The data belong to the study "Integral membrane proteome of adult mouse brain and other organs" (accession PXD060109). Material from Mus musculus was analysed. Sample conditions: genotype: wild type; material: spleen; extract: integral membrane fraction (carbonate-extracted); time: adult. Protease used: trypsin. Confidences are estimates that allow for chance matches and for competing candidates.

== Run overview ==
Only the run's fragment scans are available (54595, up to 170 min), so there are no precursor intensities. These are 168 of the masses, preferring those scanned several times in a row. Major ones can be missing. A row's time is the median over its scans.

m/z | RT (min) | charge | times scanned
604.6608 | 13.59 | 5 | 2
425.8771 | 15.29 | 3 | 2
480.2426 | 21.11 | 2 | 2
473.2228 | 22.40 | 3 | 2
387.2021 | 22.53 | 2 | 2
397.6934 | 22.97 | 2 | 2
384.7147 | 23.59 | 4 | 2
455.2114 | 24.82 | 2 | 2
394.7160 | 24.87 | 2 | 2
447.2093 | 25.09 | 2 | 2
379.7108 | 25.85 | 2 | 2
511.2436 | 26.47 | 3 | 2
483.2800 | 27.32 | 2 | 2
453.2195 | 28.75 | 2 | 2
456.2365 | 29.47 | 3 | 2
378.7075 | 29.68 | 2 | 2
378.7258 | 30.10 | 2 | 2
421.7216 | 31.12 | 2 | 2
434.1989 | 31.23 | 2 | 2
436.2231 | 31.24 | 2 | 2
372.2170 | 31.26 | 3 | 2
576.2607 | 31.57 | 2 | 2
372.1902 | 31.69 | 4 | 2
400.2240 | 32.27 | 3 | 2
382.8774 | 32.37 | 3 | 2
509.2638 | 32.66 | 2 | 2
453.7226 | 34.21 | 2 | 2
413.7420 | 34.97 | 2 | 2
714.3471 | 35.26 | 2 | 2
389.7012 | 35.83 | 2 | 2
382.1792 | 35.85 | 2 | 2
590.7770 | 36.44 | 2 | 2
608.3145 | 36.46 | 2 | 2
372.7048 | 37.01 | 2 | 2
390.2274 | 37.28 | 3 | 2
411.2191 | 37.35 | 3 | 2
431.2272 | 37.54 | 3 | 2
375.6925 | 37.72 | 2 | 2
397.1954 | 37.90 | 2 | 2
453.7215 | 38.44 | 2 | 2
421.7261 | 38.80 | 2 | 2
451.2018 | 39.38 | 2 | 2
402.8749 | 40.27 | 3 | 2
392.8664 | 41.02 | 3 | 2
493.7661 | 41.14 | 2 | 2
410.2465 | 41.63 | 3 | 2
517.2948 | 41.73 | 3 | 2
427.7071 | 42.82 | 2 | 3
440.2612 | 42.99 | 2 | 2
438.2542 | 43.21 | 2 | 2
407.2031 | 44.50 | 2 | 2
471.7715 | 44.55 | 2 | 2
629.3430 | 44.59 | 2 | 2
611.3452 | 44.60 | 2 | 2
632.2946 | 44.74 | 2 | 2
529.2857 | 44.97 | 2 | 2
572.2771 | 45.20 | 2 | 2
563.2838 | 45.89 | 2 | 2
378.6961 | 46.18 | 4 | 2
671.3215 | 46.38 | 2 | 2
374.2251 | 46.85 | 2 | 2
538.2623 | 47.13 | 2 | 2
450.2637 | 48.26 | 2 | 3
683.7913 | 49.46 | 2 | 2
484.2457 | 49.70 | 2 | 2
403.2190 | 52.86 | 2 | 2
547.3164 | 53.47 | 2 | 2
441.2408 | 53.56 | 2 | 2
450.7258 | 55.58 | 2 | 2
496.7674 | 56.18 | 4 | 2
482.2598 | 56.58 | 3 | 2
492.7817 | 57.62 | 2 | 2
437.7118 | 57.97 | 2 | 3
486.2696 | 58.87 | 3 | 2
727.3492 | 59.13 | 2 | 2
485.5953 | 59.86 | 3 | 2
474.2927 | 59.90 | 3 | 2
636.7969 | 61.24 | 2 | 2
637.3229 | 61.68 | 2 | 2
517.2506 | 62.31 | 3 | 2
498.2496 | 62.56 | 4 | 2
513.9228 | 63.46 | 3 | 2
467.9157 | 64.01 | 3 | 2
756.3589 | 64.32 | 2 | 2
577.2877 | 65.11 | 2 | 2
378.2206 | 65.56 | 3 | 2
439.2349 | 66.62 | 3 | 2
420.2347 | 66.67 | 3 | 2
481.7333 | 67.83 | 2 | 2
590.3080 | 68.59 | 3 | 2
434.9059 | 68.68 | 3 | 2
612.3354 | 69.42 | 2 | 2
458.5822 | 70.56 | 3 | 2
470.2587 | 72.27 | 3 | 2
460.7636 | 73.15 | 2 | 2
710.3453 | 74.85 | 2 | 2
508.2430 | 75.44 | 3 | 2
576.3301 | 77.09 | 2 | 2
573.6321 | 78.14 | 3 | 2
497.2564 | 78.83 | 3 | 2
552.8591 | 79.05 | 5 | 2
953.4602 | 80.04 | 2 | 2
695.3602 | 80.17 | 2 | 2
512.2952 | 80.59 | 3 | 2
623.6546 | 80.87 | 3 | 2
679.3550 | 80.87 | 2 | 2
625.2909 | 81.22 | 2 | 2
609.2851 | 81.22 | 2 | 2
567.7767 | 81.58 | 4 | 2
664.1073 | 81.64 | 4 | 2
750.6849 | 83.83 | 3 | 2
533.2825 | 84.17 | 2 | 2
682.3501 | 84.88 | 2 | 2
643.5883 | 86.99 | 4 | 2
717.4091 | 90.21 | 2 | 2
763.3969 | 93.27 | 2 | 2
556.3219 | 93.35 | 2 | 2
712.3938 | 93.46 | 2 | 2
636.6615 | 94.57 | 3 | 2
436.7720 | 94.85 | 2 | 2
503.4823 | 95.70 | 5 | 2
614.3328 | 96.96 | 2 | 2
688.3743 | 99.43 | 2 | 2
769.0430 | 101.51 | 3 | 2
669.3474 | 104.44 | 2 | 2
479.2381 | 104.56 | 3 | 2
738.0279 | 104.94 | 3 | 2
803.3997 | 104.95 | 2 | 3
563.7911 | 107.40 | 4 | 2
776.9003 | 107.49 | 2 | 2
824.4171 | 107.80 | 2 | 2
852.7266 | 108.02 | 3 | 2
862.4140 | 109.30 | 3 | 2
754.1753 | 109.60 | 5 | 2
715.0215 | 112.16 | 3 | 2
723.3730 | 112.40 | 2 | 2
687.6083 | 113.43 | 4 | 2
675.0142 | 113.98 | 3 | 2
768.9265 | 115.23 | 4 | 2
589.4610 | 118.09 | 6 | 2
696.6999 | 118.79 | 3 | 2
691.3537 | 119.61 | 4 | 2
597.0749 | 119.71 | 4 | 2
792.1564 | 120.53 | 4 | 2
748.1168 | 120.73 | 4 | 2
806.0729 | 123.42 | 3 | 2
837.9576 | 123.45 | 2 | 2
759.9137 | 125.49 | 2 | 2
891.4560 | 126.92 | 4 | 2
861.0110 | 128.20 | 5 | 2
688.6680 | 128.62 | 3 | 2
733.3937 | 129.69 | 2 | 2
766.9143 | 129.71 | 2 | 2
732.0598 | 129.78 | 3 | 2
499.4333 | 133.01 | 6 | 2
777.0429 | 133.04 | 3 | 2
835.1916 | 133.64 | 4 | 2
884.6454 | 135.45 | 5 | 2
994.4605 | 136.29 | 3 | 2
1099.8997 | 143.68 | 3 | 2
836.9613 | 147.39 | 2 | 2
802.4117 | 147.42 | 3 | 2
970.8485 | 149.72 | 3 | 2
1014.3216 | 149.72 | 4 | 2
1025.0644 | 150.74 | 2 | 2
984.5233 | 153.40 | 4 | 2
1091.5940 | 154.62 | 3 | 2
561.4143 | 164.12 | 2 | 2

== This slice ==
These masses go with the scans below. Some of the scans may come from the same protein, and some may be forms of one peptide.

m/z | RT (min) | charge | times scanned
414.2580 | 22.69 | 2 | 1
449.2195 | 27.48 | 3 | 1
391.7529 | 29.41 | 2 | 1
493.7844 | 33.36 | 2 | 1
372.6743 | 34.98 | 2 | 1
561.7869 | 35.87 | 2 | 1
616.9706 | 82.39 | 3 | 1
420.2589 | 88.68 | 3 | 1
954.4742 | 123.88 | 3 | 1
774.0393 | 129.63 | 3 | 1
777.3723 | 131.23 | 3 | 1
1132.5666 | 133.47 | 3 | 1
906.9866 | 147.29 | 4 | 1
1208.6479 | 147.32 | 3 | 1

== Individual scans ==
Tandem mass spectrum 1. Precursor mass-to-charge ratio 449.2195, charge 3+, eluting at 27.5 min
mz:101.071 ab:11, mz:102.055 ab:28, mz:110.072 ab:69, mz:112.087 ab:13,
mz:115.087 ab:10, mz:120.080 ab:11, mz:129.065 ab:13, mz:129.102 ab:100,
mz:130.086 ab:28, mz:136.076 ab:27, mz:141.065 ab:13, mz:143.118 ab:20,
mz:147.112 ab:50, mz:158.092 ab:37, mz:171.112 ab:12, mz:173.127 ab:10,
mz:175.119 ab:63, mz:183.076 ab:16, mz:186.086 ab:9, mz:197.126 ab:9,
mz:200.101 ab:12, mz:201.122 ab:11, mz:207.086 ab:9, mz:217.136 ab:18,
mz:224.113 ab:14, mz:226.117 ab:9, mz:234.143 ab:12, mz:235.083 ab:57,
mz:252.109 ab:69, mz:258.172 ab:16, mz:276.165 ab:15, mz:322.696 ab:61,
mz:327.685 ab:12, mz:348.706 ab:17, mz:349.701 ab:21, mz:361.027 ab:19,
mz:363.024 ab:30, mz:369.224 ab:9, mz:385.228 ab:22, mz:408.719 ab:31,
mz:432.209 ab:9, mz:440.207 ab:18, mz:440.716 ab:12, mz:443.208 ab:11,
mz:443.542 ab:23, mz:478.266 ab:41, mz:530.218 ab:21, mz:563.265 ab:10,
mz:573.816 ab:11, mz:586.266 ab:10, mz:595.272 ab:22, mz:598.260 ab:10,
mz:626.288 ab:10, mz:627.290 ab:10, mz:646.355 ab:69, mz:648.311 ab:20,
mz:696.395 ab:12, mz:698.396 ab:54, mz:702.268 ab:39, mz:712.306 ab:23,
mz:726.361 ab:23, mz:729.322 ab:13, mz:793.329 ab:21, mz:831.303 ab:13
Matches:
1. REEDGDELARR (confident)
Protein: Oxygen-dependent coproporphyrinogen-III oxidase, mitochondrial (Cpox, P36552)
Fragment annotation:
  102.055 imm. E
  112.087 imm. R-NH3
  158.092 y1-NH3
  175.119 y1
  258.172 y4^2
  322.696 y5^2
  385.228 y3-NH3
  408.719 y7^2
  443.208 p-H2O^3
  443.542 p-NH3^3
  530.218 b4
  586.266 b10^2
  595.272 y10^2
  702.268 b6
  831.303 b7

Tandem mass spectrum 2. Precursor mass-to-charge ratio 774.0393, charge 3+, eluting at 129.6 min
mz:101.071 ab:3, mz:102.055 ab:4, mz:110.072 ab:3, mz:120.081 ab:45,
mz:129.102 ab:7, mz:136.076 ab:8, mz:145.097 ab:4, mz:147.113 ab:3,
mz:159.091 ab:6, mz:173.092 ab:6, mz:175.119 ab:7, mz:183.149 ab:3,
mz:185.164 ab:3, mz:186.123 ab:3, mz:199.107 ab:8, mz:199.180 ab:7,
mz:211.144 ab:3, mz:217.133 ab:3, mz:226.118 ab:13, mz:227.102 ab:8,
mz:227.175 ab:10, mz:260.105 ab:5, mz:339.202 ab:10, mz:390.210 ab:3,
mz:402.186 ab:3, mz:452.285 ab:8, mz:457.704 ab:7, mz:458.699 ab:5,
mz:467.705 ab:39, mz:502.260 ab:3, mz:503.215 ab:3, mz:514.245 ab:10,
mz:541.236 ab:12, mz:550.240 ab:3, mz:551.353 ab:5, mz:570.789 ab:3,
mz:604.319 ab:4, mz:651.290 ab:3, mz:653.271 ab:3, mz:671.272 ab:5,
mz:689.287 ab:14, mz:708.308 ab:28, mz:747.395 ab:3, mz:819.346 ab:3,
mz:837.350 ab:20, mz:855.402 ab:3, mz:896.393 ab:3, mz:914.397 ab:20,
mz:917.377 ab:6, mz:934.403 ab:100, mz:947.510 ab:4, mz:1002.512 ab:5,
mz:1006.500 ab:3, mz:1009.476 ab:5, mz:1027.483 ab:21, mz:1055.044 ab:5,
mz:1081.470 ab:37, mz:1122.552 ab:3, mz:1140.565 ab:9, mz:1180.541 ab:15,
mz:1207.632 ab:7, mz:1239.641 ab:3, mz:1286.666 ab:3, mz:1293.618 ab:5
Matches:
1. ATSGGEWPQILVFPEGTC[+57.0215]TNR (confident)
Protein: Lysophosphatidylcholine acyltransferase 2 (Lpcat2, Q8BYI6)
Fragment annotation:
  101.071 imm. Q
  102.055 imm. E
  120.081 imm. F
  145.097 a2
  159.091 imm. W
  173.092 b2
  175.119 y1
  199.107 internal-PE-CO
  199.180 internal-IL-CO
  226.118 internal-PQ
  227.102 internal-PE
  227.175 internal-IL
  339.202 internal-PQI
  390.210 y3
  452.285 internal-PQIL
  458.699 y8-H2O^2
  467.705 y8^2
  541.236 y9^2
  550.240 y4
  551.353 internal-PQILV
  651.290 y5
  671.272 b7-H2O
  689.287 b7
  708.308 y6
  819.346 y7-H2O
  837.350 y7
  896.393 b9-H2O
  914.397 b9
  917.377 y8-NH3
  934.403 y8
  1009.476 b10-H2O
  1027.483 b10
  1081.470 y9
  1122.552 b11-H2O
  1140.565 b11
  1180.541 y10
  1239.641 b12
  1293.618 y11

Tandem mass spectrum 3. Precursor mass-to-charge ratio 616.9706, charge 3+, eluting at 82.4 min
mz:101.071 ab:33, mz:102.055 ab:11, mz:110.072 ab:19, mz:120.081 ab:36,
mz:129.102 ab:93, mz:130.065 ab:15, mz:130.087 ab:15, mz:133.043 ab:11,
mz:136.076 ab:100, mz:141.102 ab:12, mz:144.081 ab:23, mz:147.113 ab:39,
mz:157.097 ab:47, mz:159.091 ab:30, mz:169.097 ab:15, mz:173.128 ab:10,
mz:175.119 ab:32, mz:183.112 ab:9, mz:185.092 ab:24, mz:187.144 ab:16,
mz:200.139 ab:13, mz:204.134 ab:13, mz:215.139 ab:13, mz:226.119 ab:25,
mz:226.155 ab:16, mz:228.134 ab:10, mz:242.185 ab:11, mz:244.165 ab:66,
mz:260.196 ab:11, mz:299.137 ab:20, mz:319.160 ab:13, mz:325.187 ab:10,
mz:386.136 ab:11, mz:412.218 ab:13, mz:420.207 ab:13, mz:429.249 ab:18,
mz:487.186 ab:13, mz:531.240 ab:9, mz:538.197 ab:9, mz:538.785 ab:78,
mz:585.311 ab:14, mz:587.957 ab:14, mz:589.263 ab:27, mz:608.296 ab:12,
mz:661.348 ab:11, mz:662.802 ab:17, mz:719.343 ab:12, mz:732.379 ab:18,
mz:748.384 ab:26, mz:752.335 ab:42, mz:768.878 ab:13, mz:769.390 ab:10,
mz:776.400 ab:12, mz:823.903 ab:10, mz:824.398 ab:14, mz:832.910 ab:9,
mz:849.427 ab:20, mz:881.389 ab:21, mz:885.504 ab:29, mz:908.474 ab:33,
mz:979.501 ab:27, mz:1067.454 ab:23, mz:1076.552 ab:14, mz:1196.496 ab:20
Matches:
1. SPQVLKEWEYC[+57.0215]GQPK (confident)
Protein: Peptidyl-tRNA hydrolase 2, mitochondrial (Ptrh2, Q8R2Y8)
Fragment annotation:
  101.071 imm. Q
  102.055 imm. E
  129.102 y1-H2O
  130.087 y1-NH3
  133.043 imm. C(cam)
  136.076 imm. Y
  147.113 y1
  157.097 a2
  159.091 imm. W
  185.092 b2
  226.155 y2-H2O
  244.165 y2
  325.187 internal-PQV
  412.218 b4
  429.249 y4
  587.957 y14^3
  662.802 y10^2
  719.343 y11^2
  752.335 y6
  768.878 y12^2
  823.903 y13-H2O^2
  824.398 y13-NH3^2
  832.910 y13^2
  881.389 y7
  1067.454 y8
  1196.496 y9

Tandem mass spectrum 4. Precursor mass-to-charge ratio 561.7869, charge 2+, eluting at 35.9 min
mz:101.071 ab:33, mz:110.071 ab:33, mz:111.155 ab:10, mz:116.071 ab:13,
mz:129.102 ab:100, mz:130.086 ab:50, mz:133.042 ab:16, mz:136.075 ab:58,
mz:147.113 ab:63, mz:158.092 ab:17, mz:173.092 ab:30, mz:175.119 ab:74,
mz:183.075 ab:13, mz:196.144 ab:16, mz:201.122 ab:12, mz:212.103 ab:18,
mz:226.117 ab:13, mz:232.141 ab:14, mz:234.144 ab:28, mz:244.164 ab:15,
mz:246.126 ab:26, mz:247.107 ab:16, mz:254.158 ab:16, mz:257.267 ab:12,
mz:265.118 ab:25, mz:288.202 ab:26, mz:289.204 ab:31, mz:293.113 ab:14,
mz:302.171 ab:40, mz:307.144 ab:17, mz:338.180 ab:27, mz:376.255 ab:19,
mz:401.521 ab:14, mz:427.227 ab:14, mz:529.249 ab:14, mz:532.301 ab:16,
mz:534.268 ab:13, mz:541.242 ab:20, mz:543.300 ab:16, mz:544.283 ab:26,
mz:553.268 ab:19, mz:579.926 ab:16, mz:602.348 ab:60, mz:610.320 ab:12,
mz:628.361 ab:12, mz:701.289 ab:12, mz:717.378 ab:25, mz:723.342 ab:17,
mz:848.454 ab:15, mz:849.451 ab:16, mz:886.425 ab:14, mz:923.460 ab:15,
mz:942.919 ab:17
Matches: not identified

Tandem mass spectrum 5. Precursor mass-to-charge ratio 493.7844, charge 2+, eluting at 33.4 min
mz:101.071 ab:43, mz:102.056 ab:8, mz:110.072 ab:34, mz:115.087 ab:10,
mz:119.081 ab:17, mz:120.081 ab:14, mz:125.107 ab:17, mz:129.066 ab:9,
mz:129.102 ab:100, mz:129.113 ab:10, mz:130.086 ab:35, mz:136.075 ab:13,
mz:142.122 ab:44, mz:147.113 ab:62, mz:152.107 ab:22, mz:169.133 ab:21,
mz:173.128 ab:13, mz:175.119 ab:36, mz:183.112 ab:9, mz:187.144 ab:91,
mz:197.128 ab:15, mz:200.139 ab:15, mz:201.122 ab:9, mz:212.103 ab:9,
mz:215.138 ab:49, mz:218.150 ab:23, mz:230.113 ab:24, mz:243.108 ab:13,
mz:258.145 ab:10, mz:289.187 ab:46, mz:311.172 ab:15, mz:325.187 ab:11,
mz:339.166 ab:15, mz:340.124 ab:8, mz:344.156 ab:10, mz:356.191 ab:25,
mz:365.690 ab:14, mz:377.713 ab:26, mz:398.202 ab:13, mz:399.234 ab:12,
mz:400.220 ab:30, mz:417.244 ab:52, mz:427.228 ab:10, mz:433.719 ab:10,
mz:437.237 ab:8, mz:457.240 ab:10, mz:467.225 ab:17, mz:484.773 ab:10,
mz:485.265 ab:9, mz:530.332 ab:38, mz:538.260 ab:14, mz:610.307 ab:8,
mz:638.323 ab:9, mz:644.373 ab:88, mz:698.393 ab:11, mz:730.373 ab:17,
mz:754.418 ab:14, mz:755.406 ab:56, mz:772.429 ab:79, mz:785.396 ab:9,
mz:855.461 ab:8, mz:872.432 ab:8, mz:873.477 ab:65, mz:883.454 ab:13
Matches:
1. LTQNIQAAK (confident)
Protein: Protein sel-1 homolog 1 (Sel1l, Q9Z2G6)
Fragment annotation:
  101.071 imm. Q
  129.102 y1-H2O
  130.086 y1-NH3
  147.113 y1
  187.144 a2
  197.128 b2-H2O
  200.139 y2-H2O
  201.122 y2-NH3
  212.103 internal-TQ-H2O
  215.138 b2
  218.150 y2
  230.113 internal-TQ
  243.108 internal-QN
  289.187 y3
  325.187 b3-H2O
  344.156 internal-TQN
  356.191 internal-QNI
  399.234 y4-H2O
  400.220 y4-NH3
  417.244 y4
  427.228 internal-NIQA
  457.240 b4
  530.332 y5
  644.373 y6
  755.406 y7-NH3
  772.429 y7
  855.461 y8-H2O
  873.477 y8

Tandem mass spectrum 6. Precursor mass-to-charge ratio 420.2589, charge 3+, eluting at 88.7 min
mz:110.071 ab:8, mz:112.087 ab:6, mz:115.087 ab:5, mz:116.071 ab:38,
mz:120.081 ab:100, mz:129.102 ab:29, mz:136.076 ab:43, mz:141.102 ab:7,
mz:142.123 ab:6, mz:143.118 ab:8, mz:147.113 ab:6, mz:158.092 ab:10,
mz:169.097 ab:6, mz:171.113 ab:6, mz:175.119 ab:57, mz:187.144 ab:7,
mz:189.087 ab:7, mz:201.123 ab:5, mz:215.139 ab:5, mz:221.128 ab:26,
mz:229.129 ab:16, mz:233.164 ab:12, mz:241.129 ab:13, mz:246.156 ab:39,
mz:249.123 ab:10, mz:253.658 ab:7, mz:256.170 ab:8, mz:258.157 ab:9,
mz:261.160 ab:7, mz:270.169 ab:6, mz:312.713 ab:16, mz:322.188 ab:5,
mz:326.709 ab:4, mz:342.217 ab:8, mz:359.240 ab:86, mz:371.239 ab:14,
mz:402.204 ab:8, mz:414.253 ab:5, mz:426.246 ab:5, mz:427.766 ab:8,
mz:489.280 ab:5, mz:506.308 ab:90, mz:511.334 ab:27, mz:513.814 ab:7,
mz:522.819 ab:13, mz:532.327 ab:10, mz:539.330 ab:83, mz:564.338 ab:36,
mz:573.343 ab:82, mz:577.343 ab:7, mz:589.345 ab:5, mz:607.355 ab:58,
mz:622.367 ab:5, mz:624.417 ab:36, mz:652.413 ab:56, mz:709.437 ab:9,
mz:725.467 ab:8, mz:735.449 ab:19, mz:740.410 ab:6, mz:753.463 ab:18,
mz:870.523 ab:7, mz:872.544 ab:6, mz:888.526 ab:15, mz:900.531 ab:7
Matches:
1. ITRPALTFLAR (confident)
Protein: Lysophosphatidylcholine acyltransferase 2 (Lpcat2, Q8BYI6)
Fragment annotation:
  112.087 imm. R-NH3
  120.081 imm. F
  141.102 internal-PA-CO
  158.092 y1-NH3
  169.097 internal-PA
  175.119 y1
  187.144 a2
  215.139 b2
  221.128 internal-TF-CO
  229.129 y2-NH3
  246.156 y2
  249.123 internal-TF
  253.658 y4^2
  258.157 internal-TR
  261.160 b5-H2O^2
  270.169 b5^2
  326.709 b6^2
  342.217 y3-NH3
  359.240 y3
  371.239 b3
  414.253 p-H2O^3
  426.246 internal-TRPA
  489.280 y4-NH3
  506.308 y4
  511.334 a5
  513.814 y9-H2O^2
  522.819 y9^2
  539.330 b5
  564.338 y10-H2O^2
  573.343 y10^2
  589.345 y5-H2O
  607.355 y5
  624.417 a6
  652.413 b6
  725.467 a7
  735.449 b7-H2O
  753.463 b7
  870.523 y8-H2O
  888.526 y8
  900.531 b8

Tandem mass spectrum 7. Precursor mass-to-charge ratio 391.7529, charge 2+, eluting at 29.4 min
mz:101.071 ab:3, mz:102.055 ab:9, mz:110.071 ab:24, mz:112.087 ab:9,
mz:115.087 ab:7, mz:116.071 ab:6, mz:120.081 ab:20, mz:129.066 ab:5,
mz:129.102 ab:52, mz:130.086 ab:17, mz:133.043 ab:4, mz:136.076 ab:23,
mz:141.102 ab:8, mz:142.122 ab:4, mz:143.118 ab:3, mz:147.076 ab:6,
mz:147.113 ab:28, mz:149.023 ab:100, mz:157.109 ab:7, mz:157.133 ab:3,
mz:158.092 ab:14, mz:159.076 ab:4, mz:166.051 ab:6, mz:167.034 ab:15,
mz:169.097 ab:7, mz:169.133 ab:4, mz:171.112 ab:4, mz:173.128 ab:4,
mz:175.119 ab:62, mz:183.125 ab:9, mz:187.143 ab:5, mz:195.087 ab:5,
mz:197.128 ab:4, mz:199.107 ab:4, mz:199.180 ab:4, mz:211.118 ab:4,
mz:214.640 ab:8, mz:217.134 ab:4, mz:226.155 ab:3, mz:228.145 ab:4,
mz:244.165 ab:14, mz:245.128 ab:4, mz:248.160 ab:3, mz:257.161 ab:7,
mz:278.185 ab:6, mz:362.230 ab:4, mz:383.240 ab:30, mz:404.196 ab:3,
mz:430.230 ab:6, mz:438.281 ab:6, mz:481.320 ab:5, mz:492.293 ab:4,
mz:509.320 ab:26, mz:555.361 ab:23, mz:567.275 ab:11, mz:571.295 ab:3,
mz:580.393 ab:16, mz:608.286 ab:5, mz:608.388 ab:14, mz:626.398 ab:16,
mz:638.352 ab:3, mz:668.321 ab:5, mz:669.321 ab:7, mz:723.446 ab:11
Matches:
1. RAPLAVR (confident)
Protein: Winged helix repair factor 1 (Whr1, Q9JHN8)
Fragment annotation:
  112.087 imm. R-NH3
  157.109 y1-H2O
  158.092 y1-NH3
  175.119 y1
  211.118 b2-NH3
  228.145 b2
  257.161 y2-NH3
  278.185 y5^2
  383.240 p-NH3^2
  438.281 b4
  492.293 b5-NH3
  509.320 b5
  555.361 y5
  580.393 a6
  608.388 b6
  626.398 y6

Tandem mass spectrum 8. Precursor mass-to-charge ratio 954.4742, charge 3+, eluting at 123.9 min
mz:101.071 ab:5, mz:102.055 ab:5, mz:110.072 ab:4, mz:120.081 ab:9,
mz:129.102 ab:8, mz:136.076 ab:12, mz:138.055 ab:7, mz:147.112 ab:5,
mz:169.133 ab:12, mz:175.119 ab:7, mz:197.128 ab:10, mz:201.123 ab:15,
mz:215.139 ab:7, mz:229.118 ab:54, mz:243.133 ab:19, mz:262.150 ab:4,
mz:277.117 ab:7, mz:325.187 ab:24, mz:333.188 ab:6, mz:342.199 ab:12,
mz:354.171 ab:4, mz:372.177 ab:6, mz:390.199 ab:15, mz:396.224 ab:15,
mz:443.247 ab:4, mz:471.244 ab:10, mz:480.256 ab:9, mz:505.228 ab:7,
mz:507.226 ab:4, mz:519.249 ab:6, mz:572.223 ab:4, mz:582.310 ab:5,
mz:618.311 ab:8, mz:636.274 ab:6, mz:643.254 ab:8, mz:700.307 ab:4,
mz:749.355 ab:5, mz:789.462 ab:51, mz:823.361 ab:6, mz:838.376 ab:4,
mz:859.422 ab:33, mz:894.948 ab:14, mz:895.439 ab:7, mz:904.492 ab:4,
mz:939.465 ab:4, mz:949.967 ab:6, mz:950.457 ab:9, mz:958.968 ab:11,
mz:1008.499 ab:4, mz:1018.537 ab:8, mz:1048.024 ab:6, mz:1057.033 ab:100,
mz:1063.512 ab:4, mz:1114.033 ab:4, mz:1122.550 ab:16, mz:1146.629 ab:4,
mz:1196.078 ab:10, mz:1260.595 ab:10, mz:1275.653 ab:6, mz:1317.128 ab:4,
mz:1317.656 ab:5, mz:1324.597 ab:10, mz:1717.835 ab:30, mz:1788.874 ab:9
Matches:
1. VEIEFMPVQAPSEEEKNDPVLFASR (confident)
Protein: Lysophosphatidylcholine acyltransferase 2 (Lpcat2, Q8BYI6)
Fragment annotation:
  101.071 imm. Q
  102.055 imm. E
  120.081 imm. F
  169.133 internal-PV-CO
  175.119 y1
  197.128 internal-PV
  201.123 a2
  215.139 internal-EI-CO
  229.118 b2
  243.133 internal-EI
  262.150 y2
  277.117 internal-EF
  325.187 internal-PVQ
  333.188 y3
  342.199 b3
  372.177 internal-EIE
  390.199 internal-IEF
  396.224 internal-PVQA
  443.247 a4
  471.244 b4
  480.256 y4
  618.311 b5
  749.355 b6
  789.462 y7
  859.422 y15^2
  894.948 y16^2
  904.492 y8
  949.967 y17-H2O^2
  950.457 y17-NH3^2
  958.968 y17^2
  1008.499 y18^2
  1018.537 y9
  1048.024 y19-H2O^2
  1057.033 y19^2
  1114.033 y20-NH3^2
  1122.550 y20^2
  1146.629 y10
  1196.078 y21^2
  1260.595 y22^2
  1275.653 y11
  1317.128 y23^2
  1717.835 y15
  1788.874 y16

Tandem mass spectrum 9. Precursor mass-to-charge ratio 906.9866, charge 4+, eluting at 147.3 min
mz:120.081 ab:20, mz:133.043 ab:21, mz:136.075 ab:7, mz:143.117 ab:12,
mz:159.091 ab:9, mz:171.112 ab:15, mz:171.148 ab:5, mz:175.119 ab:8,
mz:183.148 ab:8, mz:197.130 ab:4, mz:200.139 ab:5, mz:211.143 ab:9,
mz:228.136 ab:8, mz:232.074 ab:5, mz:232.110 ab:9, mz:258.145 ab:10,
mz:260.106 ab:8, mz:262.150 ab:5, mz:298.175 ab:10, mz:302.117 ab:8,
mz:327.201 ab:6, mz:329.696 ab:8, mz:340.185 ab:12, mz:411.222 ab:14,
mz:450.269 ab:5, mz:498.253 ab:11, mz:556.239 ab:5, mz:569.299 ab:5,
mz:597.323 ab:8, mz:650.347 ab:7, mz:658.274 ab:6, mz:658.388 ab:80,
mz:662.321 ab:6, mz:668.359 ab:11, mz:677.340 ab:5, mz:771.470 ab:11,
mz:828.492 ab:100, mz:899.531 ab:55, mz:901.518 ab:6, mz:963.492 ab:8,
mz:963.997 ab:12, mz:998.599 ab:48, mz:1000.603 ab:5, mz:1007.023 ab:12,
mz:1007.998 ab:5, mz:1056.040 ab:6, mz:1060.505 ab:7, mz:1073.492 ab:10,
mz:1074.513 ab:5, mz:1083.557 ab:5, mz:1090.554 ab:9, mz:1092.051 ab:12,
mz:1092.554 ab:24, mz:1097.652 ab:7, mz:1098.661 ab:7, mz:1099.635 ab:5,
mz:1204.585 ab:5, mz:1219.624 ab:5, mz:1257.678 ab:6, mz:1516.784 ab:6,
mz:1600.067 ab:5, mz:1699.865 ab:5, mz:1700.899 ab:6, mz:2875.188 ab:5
Matches:
1. VASPLEAPIFVVAPHSTFFDGIAC[+57.0215]VVAGLPSLVSR via the M+1 peak (probable)
Protein: Lysophosphatidylcholine acyltransferase 2 (Lpcat2, Q8BYI6)
Fragment annotation:
  120.081 imm. F
  133.043 imm. C(cam)
  143.117 a2
  171.112 b2
  175.119 y1
  183.148 internal-PL-CO
  211.143 internal-PL
  228.136 internal-VAG
  232.074 internal-AC[+57.0215]
  232.110 internal-C[+57.0215]V-CO
  258.145 b3
  260.106 internal-C[+57.0215]V
  262.150 y2
  298.175 internal-SPL
  327.201 internal-VVAG
  329.696 y6^2
  340.185 internal-PLE
  411.222 internal-PLEA
  450.269 y9^2
  597.323 b6
  650.347 b7-H2O
  658.388 y6
  668.359 b7
  771.470 y7
  828.492 y8
  899.531 y9
  998.599 y10
  1092.051 b21^2
  1092.554 b21^2 iso1
  1097.652 y11
  1098.661 y11 iso1
  1257.678 y12

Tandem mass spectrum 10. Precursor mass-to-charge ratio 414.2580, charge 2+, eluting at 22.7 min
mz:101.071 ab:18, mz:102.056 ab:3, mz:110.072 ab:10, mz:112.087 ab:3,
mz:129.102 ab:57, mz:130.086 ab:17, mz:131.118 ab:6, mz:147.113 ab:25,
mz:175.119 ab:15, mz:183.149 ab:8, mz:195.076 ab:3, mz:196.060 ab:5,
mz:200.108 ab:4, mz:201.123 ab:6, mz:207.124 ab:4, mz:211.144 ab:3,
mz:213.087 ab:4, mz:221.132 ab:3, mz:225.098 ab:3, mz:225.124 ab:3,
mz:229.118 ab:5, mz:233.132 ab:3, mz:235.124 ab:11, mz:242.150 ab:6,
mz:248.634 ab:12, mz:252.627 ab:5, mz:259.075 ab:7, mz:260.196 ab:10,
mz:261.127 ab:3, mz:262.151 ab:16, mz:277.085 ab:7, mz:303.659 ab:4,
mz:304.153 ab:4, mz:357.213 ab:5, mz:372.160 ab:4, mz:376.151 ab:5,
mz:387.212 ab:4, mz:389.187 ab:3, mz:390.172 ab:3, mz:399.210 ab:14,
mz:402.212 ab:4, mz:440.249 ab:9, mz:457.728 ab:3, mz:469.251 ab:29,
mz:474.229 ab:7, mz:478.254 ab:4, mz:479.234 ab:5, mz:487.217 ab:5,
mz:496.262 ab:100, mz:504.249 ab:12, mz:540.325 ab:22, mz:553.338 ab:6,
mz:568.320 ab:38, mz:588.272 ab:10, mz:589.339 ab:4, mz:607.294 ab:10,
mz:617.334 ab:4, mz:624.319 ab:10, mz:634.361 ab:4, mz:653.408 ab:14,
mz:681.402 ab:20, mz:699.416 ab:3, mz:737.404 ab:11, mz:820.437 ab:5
Matches:
1. RSPQVLK (probable)
Protein: Peptidyl-tRNA hydrolase 2, mitochondrial (Ptrh2, Q8R2Y8)
Fragment annotation:
  101.071 imm. Q
  112.087 imm. R-NH3
  129.102 y1-H2O
  130.086 y1-NH3
  147.113 y1
  260.196 y2
  469.251 b4
  540.325 a5
  568.320 b5
  653.408 a6
  681.402 b6
Likely also present: KVEM[+15.9949]LQPHSR [z=3] - y1 175.119, y2 262.151, b3 357.213, y3 399.210, y4 496.262, b4 504.249, b5 617.334, y5 624.319, y6 737.404

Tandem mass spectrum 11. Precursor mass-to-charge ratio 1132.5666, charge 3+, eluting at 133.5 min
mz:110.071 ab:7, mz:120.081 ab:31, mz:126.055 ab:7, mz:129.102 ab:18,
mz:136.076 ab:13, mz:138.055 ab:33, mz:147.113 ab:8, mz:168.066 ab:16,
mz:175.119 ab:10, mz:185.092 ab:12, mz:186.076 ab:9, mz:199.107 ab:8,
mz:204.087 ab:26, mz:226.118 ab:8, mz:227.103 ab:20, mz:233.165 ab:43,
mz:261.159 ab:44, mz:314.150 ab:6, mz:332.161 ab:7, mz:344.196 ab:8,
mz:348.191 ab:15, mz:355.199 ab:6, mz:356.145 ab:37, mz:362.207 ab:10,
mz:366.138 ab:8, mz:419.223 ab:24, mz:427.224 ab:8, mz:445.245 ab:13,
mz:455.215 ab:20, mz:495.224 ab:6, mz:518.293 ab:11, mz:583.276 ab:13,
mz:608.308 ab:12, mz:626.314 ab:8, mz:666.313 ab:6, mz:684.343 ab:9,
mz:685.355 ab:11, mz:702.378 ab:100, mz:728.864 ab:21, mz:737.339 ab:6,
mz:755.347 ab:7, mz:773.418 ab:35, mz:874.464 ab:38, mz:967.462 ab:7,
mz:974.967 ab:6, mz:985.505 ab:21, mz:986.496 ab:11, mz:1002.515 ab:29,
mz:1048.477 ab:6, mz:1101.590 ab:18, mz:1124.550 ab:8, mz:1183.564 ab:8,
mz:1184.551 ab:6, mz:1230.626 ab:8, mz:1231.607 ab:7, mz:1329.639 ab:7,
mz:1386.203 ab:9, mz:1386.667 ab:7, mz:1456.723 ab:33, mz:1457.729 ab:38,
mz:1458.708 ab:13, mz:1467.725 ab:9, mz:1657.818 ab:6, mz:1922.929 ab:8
Matches:
1. IFTTYLDLQTC[+57.0215]HVFSLPEEVQTAPSVASNK (probable)
Protein: Lysophosphatidylcholine acyltransferase 2 (Lpcat2, Q8BYI6)
Fragment annotation:
  110.071 imm. H
  120.081 imm. F
  129.102 y1-H2O
  136.076 imm. Y
  147.113 y1
  185.092 internal-PS
  199.107 internal-PE-CO
  227.103 internal-PE
  233.165 a2
  261.159 b2
  344.196 b3-H2O
  348.191 y3
  355.199 internal-APSV
  356.145 internal-PEE
  362.207 b3
  419.223 y4
  445.245 b4-H2O
  455.215 internal-PEEV
  518.293 y5
  608.308 b5-H2O
  626.314 b5
  685.355 y7-NH3
  702.378 y7
  728.864 y14^2
  773.418 y8
  874.464 y9
  985.505 y10-NH3
  1002.515 y10
  1101.590 y11
  1230.626 y12
  1456.723 y14
  1457.729 y14 iso1
  1458.708 y26-NH3^2
  1922.929 b16-NH3

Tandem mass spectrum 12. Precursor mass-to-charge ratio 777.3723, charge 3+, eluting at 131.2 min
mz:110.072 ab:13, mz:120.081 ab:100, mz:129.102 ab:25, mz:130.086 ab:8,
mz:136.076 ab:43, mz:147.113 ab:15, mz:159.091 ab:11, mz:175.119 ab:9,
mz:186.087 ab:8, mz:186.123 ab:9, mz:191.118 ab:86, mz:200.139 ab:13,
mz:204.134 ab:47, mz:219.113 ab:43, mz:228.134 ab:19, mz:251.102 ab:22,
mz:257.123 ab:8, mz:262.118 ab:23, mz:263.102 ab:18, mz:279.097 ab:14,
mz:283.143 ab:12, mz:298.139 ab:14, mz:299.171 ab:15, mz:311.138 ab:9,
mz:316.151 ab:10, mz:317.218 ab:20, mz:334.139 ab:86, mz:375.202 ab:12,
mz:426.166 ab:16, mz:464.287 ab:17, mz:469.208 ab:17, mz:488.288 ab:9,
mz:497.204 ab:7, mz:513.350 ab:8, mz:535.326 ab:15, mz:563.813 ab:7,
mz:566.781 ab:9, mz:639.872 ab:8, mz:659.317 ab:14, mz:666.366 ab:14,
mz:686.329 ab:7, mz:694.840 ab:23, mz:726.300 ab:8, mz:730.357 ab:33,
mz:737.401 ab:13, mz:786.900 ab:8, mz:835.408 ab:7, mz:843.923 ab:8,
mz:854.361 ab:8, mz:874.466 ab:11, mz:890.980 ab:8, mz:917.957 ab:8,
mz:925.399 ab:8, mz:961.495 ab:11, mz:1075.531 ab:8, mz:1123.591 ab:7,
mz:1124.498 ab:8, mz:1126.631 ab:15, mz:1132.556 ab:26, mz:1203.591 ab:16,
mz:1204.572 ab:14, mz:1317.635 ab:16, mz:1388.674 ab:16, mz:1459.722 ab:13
Matches:
1. AFDYFNLAANAGNSHAMAFLGK (confident)
Protein: Protein sel-1 homolog 1 (Sel1l, Q9Z2G6)
Fragment annotation:
  110.072 imm. H
  120.081 imm. F
  129.102 y1-H2O
  130.086 y1-NH3
  136.076 imm. Y
  147.113 y1
  186.087 internal-AN
  186.123 y2-H2O
  191.118 a2
  200.139 internal-NL-CO
  204.134 y2
  219.113 b2
  228.134 internal-NL
  251.102 internal-DY-CO
  257.123 internal-AAN
  262.118 internal-FN
  263.102 internal-FD
  279.097 internal-DY
  283.143 internal-YF-CO
  299.171 internal-NLA
  311.138 internal-YF
  317.218 y3
  334.139 b3
  375.202 internal-FNL
  426.166 internal-FDY
  464.287 y4
  469.208 a4
  497.204 b4
  535.326 y5
  566.781 y11^2
  659.317 y13^2
  666.366 y6
  686.329 y14-NH3^2
  694.840 y14^2
  730.357 y15^2
  737.401 y7
  786.900 y16^2
  835.408 y17-NH3^2
  843.923 y17^2
  874.466 y8
  961.495 y9
  1075.531 y10
  1132.556 y11
  1203.591 y12
  1317.635 y13
  1388.674 y14
  1459.722 y15

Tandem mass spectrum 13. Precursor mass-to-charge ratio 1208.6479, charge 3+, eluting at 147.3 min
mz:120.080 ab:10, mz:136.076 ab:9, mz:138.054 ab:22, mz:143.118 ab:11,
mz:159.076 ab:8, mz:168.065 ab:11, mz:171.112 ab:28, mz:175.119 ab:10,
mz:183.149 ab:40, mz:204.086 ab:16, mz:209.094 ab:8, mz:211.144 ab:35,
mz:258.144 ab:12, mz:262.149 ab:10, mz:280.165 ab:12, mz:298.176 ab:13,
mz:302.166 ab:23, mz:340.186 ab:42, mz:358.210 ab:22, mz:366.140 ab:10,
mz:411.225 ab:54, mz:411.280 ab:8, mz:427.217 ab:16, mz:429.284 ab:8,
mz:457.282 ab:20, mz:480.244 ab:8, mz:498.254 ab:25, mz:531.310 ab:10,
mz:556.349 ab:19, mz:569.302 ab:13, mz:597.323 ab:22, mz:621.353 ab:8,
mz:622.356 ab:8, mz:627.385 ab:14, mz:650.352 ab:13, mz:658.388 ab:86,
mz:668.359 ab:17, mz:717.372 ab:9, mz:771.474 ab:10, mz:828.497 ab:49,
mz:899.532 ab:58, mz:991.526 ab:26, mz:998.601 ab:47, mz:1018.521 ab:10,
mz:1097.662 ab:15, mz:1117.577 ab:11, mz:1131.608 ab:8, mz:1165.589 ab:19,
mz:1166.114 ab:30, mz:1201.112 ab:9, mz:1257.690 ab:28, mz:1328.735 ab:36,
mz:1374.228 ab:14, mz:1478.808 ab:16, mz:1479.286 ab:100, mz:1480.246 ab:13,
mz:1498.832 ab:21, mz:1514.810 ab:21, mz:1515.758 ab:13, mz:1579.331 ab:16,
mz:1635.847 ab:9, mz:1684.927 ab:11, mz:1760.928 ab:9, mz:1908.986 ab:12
Matches:
1. VASPLEAPIFVVAPHSTFFDGIAC[+57.0215]VVAGLPSLVSR (confident)
Protein: Lysophosphatidylcholine acyltransferase 2 (Lpcat2, Q8BYI6)
Fragment annotation:
  120.080 imm. F
  143.118 a2
  159.076 internal-AS
  171.112 b2
  175.119 y1
  183.149 internal-PL-CO
  211.144 internal-PL
  258.144 b3
  262.149 y2
  280.165 internal-SPL-H2O
  298.176 internal-SPL
  340.186 internal-PLE
  358.210 internal-PIF
  411.225 internal-PLEA
  427.217 internal-SPLE
  457.282 y4-NH3
  556.349 internal-PIFVV
  597.323 b6
  627.385 internal-PIFVVA
  650.352 b7-H2O
  658.388 y6
  668.359 b7
  771.474 y7
  828.497 y8
  899.532 y9
  998.601 y10
  1097.662 y11
  1165.589 y22^2
  1201.112 y23^2
  1257.690 y12
  1328.735 y13
  1478.808 y28^2
  1498.832 y15
  1760.928 y17

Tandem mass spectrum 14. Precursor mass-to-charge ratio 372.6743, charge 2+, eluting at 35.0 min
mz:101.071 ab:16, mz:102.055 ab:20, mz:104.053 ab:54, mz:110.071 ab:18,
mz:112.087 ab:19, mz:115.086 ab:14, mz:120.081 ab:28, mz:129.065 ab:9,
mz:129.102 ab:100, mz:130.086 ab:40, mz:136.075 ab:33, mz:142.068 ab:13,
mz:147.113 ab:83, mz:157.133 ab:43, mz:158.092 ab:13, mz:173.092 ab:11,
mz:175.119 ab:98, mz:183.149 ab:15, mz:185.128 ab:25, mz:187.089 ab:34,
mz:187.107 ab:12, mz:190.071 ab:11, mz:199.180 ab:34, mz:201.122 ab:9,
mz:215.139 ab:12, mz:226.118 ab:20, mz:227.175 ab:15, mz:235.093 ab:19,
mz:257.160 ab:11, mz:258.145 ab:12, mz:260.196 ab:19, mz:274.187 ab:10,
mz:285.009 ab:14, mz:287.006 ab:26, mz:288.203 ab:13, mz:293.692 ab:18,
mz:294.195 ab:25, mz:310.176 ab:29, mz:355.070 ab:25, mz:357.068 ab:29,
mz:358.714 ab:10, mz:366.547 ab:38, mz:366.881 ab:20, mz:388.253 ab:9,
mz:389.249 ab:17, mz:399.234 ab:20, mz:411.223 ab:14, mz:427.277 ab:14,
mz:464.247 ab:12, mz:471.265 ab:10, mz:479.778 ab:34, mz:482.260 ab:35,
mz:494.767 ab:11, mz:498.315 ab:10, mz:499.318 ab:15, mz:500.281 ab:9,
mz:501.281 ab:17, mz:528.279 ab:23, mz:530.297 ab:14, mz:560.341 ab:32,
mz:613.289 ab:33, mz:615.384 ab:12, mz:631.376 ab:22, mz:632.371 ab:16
Matches: not identified

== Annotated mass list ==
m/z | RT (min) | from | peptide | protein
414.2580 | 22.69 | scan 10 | RSPQVLK | Ptrh2
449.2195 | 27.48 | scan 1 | REEDGDELARR | Cpox
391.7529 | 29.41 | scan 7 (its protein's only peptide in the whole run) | RAPLAVR | Whr1 (rests on one peptide)
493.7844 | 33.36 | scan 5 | LTQNIQAAK | Sel1l
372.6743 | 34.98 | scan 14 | unknown | -
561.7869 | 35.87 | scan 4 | unknown | -
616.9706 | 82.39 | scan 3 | SPQVLKEWEYC[+57.0215]GQPK | Ptrh2
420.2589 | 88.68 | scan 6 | ITRPALTFLAR | Lpcat2
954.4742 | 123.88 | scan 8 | VEIEFMPVQAPSEEEKNDPVLFASR | Lpcat2
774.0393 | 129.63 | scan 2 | ATSGGEWPQILVFPEGTC[+57.0215]TNR | Lpcat2
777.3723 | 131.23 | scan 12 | AFDYFNLAANAGNSHAMAFLGK | Sel1l
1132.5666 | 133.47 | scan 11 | IFTTYLDLQTC[+57.0215]HVFSLPEEVQTAPSVASNK | Lpcat2
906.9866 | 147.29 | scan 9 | VASPLEAPIFVVAPHSTFFDGIAC[+57.0215]VVAGLPSLVSR via the M+1 peak | Lpcat2
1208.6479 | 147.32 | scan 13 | VASPLEAPIFVVAPHSTFFDGIAC[+57.0215]VVAGLPSLVSR | Lpcat2

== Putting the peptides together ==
- Scans 2, 6, 8, 9, 11 and 13: 5 peptides of Lysophosphatidylcholine acyltransferase 2 (Lpcat2, Q8BYI6). These scans cover residues 106-116, 132-166, 206-226, 281-305 and 499-528 of its 544 residues.
- Scans 3 and 10: 2 peptides of Peptidyl-tRNA hydrolase 2, mitochondrial (Ptrh2, Q8R2Y8). These scans cover residues 102-117 of its 181 residues.
- Scans 5 and 12: 2 peptides of Protein sel-1 homolog 1 (Sel1l, Q9Z2G6). These scans cover residues 231-239 and 393-414 of its 790 residues.